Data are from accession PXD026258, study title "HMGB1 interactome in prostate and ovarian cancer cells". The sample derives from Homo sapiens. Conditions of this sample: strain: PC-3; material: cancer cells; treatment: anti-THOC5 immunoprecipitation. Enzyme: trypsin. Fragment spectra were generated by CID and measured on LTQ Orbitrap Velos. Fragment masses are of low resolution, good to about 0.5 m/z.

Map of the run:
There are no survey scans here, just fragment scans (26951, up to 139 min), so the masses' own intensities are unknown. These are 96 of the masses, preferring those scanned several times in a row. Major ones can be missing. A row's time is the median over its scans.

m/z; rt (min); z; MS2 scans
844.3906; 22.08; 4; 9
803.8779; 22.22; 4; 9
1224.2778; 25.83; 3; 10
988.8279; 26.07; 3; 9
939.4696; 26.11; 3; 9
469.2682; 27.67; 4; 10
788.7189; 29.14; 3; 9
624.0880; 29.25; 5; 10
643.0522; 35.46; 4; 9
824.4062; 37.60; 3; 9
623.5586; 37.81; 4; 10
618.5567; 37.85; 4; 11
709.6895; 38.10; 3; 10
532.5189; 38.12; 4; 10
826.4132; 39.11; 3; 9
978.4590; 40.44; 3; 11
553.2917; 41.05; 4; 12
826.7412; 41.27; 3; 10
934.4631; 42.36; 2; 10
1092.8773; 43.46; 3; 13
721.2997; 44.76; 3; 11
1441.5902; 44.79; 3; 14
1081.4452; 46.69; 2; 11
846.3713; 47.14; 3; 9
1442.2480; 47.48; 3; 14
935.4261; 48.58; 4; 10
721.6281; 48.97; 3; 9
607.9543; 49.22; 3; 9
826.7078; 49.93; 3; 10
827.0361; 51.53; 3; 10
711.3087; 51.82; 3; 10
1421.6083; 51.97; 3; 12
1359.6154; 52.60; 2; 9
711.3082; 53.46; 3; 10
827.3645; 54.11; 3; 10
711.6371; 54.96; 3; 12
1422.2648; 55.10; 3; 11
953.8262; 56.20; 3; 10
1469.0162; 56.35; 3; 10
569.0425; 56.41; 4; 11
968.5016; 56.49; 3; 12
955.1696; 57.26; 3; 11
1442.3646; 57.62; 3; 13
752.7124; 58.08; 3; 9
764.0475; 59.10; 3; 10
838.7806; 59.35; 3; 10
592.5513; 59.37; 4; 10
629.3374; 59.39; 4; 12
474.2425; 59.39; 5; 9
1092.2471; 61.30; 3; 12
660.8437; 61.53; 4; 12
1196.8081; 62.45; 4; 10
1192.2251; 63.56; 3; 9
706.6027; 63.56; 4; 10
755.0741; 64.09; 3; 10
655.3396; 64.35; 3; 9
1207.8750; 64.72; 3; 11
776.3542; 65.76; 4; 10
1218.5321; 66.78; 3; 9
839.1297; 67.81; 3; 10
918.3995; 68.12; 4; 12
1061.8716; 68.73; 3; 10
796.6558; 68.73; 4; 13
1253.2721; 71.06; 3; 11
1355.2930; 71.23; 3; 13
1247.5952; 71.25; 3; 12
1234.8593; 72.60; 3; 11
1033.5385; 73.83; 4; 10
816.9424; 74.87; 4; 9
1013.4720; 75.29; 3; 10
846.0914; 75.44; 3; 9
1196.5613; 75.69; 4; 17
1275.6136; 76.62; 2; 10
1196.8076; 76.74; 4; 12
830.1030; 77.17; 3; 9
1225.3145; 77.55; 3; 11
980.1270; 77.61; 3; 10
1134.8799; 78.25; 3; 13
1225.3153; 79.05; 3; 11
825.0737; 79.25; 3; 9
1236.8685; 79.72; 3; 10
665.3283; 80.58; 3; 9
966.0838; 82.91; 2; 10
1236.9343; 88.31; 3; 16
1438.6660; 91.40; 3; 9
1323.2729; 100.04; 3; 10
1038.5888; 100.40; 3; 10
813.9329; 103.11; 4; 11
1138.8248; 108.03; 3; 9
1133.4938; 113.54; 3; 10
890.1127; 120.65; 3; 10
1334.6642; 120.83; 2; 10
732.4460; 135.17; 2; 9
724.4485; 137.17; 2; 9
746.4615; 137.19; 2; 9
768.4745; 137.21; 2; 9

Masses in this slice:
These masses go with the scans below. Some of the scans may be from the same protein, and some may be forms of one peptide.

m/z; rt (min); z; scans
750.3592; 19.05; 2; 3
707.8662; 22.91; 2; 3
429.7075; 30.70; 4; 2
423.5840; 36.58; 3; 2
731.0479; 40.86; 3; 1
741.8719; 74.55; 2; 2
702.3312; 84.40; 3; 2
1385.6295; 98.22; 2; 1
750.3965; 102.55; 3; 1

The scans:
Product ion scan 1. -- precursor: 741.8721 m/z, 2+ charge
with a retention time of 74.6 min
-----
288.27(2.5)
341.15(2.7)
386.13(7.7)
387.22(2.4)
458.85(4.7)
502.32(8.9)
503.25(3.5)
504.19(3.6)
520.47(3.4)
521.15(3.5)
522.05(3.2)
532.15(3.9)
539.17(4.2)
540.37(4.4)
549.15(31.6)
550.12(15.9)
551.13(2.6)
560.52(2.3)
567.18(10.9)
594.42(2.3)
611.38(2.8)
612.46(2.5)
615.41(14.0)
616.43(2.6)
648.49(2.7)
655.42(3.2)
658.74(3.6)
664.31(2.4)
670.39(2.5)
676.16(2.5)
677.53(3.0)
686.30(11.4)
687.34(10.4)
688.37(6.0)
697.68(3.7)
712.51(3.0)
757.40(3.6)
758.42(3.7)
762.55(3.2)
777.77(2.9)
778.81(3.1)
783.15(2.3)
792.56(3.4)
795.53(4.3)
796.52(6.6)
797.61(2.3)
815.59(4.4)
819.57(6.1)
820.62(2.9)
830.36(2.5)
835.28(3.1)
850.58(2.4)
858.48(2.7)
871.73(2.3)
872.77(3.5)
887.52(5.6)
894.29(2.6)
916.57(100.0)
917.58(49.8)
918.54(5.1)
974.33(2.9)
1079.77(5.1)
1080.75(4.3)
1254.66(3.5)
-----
Ion assignments:
288.27,y2+
502.32,y4+
615.41,y5+
762.55,y6+
819.57,y7+
916.57,y8+
540.37,y9++
567.18,b5+
664.31,b6+
386.13,b4-H2O+
549.15,b5-H2O+
539.17,a5+
503.25,y4+ iso1
616.43,y5+ iso1
820.62,y7+ iso1
917.58,y8+ iso1
Peptide matches:
* ECGNYPGFLTILR | fairly confident
Protein: THO complex subunit 2 (THOC2, Q8NI27)

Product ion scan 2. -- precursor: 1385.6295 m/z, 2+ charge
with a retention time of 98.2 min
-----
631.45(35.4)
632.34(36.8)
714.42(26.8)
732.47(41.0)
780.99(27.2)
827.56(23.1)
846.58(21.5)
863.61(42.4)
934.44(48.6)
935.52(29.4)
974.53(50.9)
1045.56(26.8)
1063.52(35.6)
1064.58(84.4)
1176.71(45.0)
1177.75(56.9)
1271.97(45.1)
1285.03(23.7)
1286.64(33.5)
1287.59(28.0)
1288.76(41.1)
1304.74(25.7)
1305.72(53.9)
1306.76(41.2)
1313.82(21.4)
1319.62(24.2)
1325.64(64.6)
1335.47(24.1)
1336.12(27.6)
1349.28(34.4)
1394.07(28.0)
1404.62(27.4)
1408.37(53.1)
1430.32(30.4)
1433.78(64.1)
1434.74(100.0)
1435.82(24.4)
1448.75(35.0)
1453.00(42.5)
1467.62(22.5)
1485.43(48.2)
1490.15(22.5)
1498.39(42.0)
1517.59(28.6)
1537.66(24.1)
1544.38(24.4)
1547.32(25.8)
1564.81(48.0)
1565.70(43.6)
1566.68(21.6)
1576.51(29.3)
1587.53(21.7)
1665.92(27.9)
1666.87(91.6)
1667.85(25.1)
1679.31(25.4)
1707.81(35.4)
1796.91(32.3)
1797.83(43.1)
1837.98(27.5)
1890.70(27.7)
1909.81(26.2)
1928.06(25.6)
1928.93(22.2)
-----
Ion assignments:
631.45,y6+
732.47,y7+
863.61,y8+
934.44,y9+
1063.52,y10+
1176.71,y11+
1304.74,y12+
1433.78,y13+
1564.81,y14+
1665.92,y15+
1796.91,y16+
974.53,b9+
1707.81,b15+
714.42,y7-H2O+
1045.56,y10-H2O+
827.56,b8-H2O+
1319.62,b12-H2O+
935.52,y9+ iso1
1565.70,y14+ iso1
1797.83,y16+ iso1
Peptide matches:
* MAGIEITEEMTMEQLEAMTGGEQLK | confident
Protein: THO complex subunit 2 (THOC2, Q8NI27)

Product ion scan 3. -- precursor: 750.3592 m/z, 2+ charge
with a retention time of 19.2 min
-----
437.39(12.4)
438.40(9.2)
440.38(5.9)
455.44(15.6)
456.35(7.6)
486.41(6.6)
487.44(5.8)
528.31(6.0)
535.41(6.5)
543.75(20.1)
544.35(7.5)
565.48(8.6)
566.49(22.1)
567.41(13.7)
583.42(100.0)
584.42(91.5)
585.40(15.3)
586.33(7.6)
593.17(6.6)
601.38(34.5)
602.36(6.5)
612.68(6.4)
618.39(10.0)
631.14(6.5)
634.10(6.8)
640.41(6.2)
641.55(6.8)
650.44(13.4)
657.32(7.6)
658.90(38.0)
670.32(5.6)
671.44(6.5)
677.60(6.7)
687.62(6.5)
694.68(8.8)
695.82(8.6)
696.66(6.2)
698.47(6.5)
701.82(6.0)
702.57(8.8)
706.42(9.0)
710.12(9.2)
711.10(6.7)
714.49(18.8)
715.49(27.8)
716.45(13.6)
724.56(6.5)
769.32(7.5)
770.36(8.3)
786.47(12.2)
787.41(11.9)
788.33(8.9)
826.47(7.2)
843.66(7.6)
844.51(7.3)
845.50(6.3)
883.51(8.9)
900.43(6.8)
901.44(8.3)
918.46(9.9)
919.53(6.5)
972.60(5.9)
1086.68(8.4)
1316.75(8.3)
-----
Ion assignments:
486.41,y4+
583.42,y5+
714.49,y6+
843.66,y7+
657.32,b6+
786.47,b7+
565.48,y5-H2O+
566.49,y5-NH3+
826.47,y7-NH3+
640.41,b6-NH3+
769.32,b7-NH3+
900.43,b8-NH3+
Peptide matches:
* AIDDNQEMPPNKK | confident
Protein: THO complex subunit 2 (THOC2, Q8NI27)

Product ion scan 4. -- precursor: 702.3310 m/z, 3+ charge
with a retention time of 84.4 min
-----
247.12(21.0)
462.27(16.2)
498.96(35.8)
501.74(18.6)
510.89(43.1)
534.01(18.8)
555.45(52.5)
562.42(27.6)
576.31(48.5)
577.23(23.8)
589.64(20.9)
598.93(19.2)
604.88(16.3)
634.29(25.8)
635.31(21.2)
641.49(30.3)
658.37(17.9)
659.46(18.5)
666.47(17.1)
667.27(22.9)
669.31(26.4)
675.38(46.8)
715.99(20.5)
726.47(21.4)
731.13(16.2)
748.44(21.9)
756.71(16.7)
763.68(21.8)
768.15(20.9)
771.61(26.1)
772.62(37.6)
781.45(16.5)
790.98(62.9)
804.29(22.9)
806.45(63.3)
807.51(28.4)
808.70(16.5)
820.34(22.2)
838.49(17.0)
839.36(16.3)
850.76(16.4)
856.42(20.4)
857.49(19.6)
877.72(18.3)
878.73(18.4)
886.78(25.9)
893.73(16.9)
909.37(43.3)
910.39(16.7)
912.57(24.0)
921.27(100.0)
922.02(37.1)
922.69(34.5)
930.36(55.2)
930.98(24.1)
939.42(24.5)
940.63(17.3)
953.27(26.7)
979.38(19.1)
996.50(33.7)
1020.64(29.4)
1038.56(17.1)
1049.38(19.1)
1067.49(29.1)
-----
Ion assignments:
462.27,y4+
576.31,y5+
806.45,y7+
909.37,y8+
996.50,y9+
498.96,y9++
1067.49,y10+
634.29,y12++
715.99,y13++
772.62,y14++
930.36,y17++
247.12,b2+
562.42,b5+
675.38,b6+
838.49,b7+
1038.56,b9+
555.45,b10++
598.93,b11++
922.69,b17++
979.38,y9-NH3+
510.89,b9-H2O++
641.49,b12-H2O++
886.78,y16++ or b16++
577.23,y5+ iso1
807.51,y7+ iso1
910.39,y8+ iso1
Peptide matches:
* VFSDIIYTVASCTENEASR | fairly confident
Protein: THO complex subunit 2 (THOC2, Q8NI27)

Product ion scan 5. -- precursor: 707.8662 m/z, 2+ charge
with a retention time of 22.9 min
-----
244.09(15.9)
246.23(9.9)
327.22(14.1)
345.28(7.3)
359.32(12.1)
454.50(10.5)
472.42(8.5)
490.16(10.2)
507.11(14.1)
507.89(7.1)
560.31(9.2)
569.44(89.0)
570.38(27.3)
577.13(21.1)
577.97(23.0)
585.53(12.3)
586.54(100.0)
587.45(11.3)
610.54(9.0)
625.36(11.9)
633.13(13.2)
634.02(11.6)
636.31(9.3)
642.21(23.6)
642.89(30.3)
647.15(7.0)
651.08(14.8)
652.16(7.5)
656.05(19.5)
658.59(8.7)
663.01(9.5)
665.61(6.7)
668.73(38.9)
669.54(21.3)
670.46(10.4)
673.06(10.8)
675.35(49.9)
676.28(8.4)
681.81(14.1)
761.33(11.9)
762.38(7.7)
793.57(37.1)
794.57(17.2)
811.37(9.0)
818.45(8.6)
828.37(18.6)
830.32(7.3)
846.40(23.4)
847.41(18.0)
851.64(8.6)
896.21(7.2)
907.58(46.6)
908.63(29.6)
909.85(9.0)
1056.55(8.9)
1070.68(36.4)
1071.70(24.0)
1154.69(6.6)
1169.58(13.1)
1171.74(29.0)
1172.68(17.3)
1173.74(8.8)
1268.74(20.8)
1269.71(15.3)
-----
Ion assignments:
246.23,y2+
359.32,y3+
472.42,y4+
569.44,y5+
793.57,y7+
907.58,y8+
1070.68,y9+
1171.74,y10+
586.54,y10++
651.08,y11++
244.09,b2+
345.28,b3+
846.40,b7+
1056.55,b9+
1169.58,b10+
585.53,b10++
1268.74,b11+
1154.69,y10-NH3+
327.22,b3-H2O+
490.16,b4-H2O+
828.37,b7-H2O+
818.45,a7+
454.50,y8++ or y4-H2O+
570.38,y5+ iso1
794.57,y7+ iso1
908.63,y8+ iso1
1071.70,y9+ iso1
1172.68,y10+ iso1
1269.71,b11+ iso1
Peptide matches:
* NETYNSHPLLVK | confident
Protein: THO complex subunit 2 (THOC2, Q8NI27)

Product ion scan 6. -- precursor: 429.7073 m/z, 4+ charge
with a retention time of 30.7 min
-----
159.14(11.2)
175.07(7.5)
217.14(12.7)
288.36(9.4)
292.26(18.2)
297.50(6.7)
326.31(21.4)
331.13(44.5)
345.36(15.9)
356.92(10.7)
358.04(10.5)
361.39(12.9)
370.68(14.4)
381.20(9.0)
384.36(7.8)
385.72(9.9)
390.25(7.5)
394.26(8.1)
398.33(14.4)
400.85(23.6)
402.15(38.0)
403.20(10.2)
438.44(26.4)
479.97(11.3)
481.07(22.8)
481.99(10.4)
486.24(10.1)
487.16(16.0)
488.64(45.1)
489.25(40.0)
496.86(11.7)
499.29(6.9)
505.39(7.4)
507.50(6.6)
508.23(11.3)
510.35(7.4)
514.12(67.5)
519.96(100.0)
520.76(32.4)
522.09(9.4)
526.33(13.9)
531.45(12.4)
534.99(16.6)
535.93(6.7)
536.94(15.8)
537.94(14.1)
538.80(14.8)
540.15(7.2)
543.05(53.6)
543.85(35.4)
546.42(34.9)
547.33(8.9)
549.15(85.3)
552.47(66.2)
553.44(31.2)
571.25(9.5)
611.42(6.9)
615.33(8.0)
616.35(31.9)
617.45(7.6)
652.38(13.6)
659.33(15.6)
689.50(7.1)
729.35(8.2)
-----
Ion assignments:
175.07,y1+
288.36,y2+
526.33,y4+
689.50,y5+
345.36,y5++
438.44,y7++
488.64,y8++
487.16,y12+++
519.96,y13+++
549.15,y14+++
159.14,b2+
611.42,b6+
370.68,b7++
514.12,b10++
505.39,b10-H2O++
Peptide matches:
* ASVHCLETGEYTHIR | fairly confident
Protein: THO complex subunit 2 (THOC2, Q8NI27)

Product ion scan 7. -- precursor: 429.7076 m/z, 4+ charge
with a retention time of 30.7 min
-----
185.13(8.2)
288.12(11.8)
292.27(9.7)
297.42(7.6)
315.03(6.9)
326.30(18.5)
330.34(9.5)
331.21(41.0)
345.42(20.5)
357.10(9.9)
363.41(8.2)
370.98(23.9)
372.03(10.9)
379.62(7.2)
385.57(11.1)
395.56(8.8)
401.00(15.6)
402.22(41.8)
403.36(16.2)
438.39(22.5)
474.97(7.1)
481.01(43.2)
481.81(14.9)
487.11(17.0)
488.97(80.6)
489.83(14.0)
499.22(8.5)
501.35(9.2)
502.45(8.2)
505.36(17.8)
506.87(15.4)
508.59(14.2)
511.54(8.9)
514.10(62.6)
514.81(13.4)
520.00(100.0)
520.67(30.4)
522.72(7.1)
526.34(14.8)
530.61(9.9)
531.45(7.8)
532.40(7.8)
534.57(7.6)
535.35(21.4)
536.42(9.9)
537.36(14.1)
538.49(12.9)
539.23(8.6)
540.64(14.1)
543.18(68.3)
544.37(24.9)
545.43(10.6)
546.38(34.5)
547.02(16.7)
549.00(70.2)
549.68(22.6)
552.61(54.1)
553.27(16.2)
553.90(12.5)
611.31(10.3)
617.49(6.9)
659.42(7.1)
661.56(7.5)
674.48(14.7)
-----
Same precursor as scan 6 and at about the same time. Shared peaks include scan 6's b7++, b10++, y2+, y4+, y7++, y8++, y13+++ and y14+++.
Ion assignments:
288.12,y2+
526.34,y4+
438.39,y7++
488.97,y8++
553.27,y9++
661.56,y11++
520.00,y13+++
549.00,y14+++
611.31,b6+
370.98,b7++
514.10,b10++
Peptide matches:
* ASVHCLETGEYTHIR | fairly confident
Protein: THO complex subunit 2 (THOC2, Q8NI27)

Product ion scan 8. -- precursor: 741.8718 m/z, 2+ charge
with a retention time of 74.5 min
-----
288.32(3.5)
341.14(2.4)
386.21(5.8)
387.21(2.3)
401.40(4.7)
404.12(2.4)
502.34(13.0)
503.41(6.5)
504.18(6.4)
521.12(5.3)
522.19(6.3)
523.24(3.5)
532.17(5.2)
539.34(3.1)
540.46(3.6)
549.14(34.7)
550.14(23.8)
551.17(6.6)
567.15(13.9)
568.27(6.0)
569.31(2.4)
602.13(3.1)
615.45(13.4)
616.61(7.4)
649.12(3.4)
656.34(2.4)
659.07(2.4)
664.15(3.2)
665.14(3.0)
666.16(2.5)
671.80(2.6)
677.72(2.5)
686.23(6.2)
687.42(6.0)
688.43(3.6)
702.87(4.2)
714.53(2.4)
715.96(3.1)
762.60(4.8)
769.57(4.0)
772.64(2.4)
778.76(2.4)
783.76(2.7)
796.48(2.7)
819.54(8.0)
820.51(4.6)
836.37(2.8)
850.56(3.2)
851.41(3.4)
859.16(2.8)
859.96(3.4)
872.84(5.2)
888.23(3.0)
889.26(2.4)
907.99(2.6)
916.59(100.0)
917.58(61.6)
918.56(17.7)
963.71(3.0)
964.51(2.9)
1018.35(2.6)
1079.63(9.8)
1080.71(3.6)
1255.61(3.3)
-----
Same precursor as scan 1 and at about the same time. Shared peaks include scan 1's b5+, y2+, y4+, y5+, y6+, y7+ and y8+.
Ion assignments:
288.32,y2+
401.40,y3+
502.34,y4+
615.45,y5+
762.60,y6+
819.54,y7+
916.59,y8+
1079.63,y9+
404.12,b4+
567.15,b5+
386.21,b4-H2O+
549.14,b5-H2O+
851.41,b8-NH3+
568.27,b5+ iso1
820.51,y7+ iso1
917.58,y8+ iso1
1080.71,y9+ iso1
Peptide matches:
* ECGNYPGFLTILR | fairly confident
Protein: THO complex subunit 2 (THOC2, Q8NI27)

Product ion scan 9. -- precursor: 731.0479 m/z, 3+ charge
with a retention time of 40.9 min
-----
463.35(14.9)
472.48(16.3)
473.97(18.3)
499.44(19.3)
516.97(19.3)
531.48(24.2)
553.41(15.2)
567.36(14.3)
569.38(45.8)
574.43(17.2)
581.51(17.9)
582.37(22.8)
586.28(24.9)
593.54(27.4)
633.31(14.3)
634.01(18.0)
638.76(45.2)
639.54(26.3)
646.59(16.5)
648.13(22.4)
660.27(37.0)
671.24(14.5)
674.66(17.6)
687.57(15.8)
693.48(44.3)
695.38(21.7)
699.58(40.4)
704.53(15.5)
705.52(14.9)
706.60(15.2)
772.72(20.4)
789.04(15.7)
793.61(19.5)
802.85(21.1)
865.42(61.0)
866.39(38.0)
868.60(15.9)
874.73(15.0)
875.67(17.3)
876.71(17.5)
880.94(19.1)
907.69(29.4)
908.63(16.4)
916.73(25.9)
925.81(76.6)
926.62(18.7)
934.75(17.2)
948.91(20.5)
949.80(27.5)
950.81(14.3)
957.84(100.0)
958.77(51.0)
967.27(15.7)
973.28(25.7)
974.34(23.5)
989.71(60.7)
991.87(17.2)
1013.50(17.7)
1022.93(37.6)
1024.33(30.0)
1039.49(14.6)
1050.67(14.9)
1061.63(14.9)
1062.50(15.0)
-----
Ion assignments:
569.38,y5+
706.60,y6+
793.61,y7+
586.28,y10++
865.42,y14++
957.84,y16++
638.76,y16+++
699.58,b11++
916.73,b15++
973.28,b16++
1022.93,b17++
472.48,y4+ or y12+++
907.69,y8+ or b15-H2O++
Peptide matches:
* LYGQWKNETYNSHPLLVK as its M+1 isotope | leaning
* LYGQWKN[Deamidated]ETYNSHPLLVK | doubtful
* LYGQWKNETYN[Deamidated]SHPLLVK | doubtful
The 1 Da shift has two readings: isotope or deamidation.
Protein: THO complex subunit 2 (THOC2, Q8NI27)

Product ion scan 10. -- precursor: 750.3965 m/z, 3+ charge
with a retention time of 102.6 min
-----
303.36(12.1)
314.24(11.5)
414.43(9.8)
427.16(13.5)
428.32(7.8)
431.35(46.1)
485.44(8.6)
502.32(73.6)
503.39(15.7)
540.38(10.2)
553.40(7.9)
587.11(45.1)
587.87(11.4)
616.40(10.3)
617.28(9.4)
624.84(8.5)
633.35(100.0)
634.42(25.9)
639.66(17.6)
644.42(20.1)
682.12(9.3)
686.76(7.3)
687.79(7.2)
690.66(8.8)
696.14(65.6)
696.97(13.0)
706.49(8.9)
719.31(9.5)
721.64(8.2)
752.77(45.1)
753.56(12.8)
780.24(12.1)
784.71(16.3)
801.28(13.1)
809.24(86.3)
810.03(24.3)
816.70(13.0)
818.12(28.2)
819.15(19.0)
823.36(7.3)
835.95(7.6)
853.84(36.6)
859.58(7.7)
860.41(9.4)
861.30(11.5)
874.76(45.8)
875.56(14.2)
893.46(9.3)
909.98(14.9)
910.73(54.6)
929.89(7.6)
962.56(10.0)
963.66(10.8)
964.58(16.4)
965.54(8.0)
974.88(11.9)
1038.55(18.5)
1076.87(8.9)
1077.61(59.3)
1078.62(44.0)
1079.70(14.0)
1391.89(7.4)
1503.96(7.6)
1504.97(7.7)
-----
Ion assignments:
303.36,y2+
431.35,y3+
502.32,y4+
633.35,y5+
859.58,y7+
962.56,y8+
587.11,y10++
893.46,b8+
964.58,b9+
1077.61,b10+
644.42,b12++
696.14,b13++
1503.96,b14+
752.77,b14++
809.24,b15++
874.76,b16++
616.40,y5-NH3+
686.76,b13-H2O++
909.98,b17++ or y16-H2O++
503.39,y4+ iso1
634.42,y5+ iso1
965.54,b9+ iso1
1078.62,b10+ iso1
1504.97,b14+ iso1
Peptide matches:
* DALLDHDLALPLCLLMAQQR | fairly confident
Protein: THO complex subunit 2 (THOC2, Q8NI27)

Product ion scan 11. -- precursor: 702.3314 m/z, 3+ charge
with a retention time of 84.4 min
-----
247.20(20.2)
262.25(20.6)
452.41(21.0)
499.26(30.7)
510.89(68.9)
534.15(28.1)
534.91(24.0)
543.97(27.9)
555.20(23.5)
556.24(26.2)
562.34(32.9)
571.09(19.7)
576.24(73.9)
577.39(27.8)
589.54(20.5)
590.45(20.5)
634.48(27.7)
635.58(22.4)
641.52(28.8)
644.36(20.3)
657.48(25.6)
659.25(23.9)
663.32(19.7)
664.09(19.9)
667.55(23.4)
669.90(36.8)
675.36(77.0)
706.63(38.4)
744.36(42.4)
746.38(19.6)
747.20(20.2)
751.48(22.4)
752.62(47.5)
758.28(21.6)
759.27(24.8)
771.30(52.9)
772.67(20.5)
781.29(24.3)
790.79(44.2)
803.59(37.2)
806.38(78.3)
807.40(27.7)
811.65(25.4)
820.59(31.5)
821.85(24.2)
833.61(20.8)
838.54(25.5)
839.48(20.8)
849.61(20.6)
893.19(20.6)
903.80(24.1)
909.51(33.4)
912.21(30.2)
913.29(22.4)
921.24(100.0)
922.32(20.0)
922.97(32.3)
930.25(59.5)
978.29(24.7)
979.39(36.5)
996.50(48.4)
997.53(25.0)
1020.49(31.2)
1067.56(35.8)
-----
Same precursor as scan 4 and at about the same time. The peaks in common include scan 4's y5+, y7+, y8+, y9+, y10+, y12++, y14++ and y17++.
Ion assignments:
262.25,y2+
576.24,y5+
806.38,y7+
909.51,y8+
996.50,y9+
1067.56,y10+
634.48,y12++
772.67,y14++
930.25,y17++
247.20,b2+
562.34,b5+
675.36,b6+
838.54,b7+
555.20,b10++
657.48,b6-H2O+
641.52,b12-H2O++
577.39,y5+ iso1
807.40,y7+ iso1
997.53,y9+ iso1
Peptide matches:
* VFSDIIYTVASCTENEASR | fairly confident
Protein: THO complex subunit 2 (THOC2, Q8NI27)

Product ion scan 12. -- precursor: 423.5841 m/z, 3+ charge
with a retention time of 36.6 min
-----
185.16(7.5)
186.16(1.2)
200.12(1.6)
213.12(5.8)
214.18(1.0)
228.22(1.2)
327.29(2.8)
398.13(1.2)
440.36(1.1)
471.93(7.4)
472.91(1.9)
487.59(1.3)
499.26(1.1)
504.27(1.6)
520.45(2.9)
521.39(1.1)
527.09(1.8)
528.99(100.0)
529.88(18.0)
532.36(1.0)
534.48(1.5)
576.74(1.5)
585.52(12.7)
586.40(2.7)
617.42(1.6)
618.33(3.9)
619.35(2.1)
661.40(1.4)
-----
Ion assignments:
471.93,y8++
528.99,y9++
585.52,y10++
213.12,b2+
327.29,b3+
185.16,a2+
Peptide matches:
* VLNLGQALERR | fairly confident
Protein: THO complex subunit 2 (THOC2, Q8NI27)

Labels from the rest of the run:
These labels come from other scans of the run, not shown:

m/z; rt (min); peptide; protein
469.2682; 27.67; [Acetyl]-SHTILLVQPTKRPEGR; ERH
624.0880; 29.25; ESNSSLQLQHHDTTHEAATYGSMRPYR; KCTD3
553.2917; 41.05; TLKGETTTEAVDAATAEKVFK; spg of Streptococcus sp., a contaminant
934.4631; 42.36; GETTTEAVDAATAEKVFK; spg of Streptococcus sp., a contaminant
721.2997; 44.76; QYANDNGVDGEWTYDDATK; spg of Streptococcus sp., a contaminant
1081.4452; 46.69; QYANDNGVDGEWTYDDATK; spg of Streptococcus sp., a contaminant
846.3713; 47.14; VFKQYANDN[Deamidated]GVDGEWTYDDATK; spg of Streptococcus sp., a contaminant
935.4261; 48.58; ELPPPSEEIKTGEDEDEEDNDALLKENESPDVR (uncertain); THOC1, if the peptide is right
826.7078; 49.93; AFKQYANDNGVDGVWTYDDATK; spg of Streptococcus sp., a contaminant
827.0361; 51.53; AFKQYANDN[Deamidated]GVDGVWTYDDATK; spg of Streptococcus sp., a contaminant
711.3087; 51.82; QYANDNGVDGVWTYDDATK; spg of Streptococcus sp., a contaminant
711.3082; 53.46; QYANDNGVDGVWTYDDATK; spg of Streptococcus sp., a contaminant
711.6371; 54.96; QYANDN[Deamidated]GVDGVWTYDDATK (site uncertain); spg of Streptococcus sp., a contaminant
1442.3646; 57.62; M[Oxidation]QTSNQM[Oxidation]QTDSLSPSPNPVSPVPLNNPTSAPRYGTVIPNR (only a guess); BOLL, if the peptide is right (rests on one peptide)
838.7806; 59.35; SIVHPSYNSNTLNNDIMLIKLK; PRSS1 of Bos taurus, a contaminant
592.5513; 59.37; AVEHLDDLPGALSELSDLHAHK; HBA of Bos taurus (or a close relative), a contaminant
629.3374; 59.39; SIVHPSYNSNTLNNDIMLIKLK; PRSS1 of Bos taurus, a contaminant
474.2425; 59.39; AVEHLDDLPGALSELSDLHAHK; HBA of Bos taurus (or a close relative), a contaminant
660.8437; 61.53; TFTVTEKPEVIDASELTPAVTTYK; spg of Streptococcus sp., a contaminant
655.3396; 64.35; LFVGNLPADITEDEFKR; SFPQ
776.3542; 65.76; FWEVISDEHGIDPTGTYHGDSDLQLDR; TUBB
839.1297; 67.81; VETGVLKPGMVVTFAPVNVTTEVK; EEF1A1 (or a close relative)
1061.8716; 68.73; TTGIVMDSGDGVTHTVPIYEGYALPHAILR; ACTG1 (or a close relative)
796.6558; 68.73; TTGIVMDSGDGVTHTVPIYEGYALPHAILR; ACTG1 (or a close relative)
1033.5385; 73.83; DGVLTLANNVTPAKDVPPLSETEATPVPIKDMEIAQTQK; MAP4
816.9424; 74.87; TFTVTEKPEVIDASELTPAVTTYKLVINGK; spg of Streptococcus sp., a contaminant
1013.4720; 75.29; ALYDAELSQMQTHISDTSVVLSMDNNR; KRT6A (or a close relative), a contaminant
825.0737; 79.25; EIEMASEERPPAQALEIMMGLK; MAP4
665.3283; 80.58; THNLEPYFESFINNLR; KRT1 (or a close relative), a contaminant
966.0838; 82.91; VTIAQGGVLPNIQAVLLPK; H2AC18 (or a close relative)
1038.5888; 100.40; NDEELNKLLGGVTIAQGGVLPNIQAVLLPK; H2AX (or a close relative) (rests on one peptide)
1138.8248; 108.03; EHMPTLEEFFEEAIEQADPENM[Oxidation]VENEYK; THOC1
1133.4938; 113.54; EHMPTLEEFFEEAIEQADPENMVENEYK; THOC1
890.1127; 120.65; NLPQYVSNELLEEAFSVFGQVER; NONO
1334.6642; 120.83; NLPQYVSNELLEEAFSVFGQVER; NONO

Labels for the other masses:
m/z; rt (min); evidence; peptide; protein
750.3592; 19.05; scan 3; AIDDNQEMPPNKK; THOC2
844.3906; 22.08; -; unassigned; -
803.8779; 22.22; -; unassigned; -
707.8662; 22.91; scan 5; NETYNSHPLLVK; THOC2
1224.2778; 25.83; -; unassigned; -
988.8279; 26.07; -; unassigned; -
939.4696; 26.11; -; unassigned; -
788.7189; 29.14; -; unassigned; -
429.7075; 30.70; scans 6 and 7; ASVHCLETGEYTHIR; THOC2
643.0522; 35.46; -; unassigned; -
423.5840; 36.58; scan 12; VLNLGQALERR; THOC2
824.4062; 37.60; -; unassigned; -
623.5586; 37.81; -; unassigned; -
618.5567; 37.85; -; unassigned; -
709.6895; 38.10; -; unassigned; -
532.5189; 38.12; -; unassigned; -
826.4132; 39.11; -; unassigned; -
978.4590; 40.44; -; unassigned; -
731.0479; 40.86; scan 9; LYGQWKNETYNSHPLLVK as its M+1 isotope (uncertain); THOC2
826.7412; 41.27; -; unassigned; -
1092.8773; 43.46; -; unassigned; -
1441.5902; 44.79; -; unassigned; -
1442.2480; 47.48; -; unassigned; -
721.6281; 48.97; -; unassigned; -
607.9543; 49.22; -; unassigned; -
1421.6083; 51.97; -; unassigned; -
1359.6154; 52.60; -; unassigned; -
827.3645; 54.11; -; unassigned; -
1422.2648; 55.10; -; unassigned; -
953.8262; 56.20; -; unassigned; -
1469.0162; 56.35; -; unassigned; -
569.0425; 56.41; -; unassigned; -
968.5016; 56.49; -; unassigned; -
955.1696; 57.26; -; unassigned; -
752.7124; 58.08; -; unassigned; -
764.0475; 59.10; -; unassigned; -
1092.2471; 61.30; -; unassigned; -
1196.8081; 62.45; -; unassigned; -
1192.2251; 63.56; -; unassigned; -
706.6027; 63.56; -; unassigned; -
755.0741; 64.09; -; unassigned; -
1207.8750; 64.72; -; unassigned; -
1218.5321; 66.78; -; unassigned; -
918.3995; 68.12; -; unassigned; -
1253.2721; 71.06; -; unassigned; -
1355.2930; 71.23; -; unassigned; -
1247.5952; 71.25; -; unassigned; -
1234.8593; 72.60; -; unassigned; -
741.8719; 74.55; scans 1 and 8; ECGNYPGFLTILR; THOC2
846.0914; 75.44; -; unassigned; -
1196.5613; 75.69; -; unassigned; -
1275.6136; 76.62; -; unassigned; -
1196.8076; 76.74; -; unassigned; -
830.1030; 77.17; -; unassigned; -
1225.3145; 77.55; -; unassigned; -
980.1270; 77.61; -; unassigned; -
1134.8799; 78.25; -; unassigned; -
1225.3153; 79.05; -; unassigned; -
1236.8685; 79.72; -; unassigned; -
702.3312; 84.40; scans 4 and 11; VFSDIIYTVASCTENEASR; THOC2
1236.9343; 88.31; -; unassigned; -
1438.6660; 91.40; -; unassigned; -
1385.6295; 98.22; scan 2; MAGIEITEEMTMEQLEAMTGGEQLK; THOC2
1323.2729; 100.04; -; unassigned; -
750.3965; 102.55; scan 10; DALLDHDLALPLCLLMAQQR; THOC2
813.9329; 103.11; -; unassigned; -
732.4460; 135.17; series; likely a PEG-type polymer or detergent, in a series with steps of C2H4O; -
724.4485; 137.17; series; likely a PEG-type polymer or detergent, in a series with steps of C2H4O; -
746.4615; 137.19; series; likely a PEG-type polymer or detergent, in a series with steps of C2H4O; -
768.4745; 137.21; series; likely a PEG-type polymer or detergent, in a series with steps of C2H4O; -

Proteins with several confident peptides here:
- Scans 1, 2, 3, 4, 5, 6, 7, 8, 9, 10, 11 and 12: 9 peptides of THO complex subunit 2 (THOC2, Q8NI27). These scans cover residues 523-540, 686-710, 731-750, 912-924, 1020-1038, 1063-1075, 1107-1121 and 1137-1147 of its 1593 residues.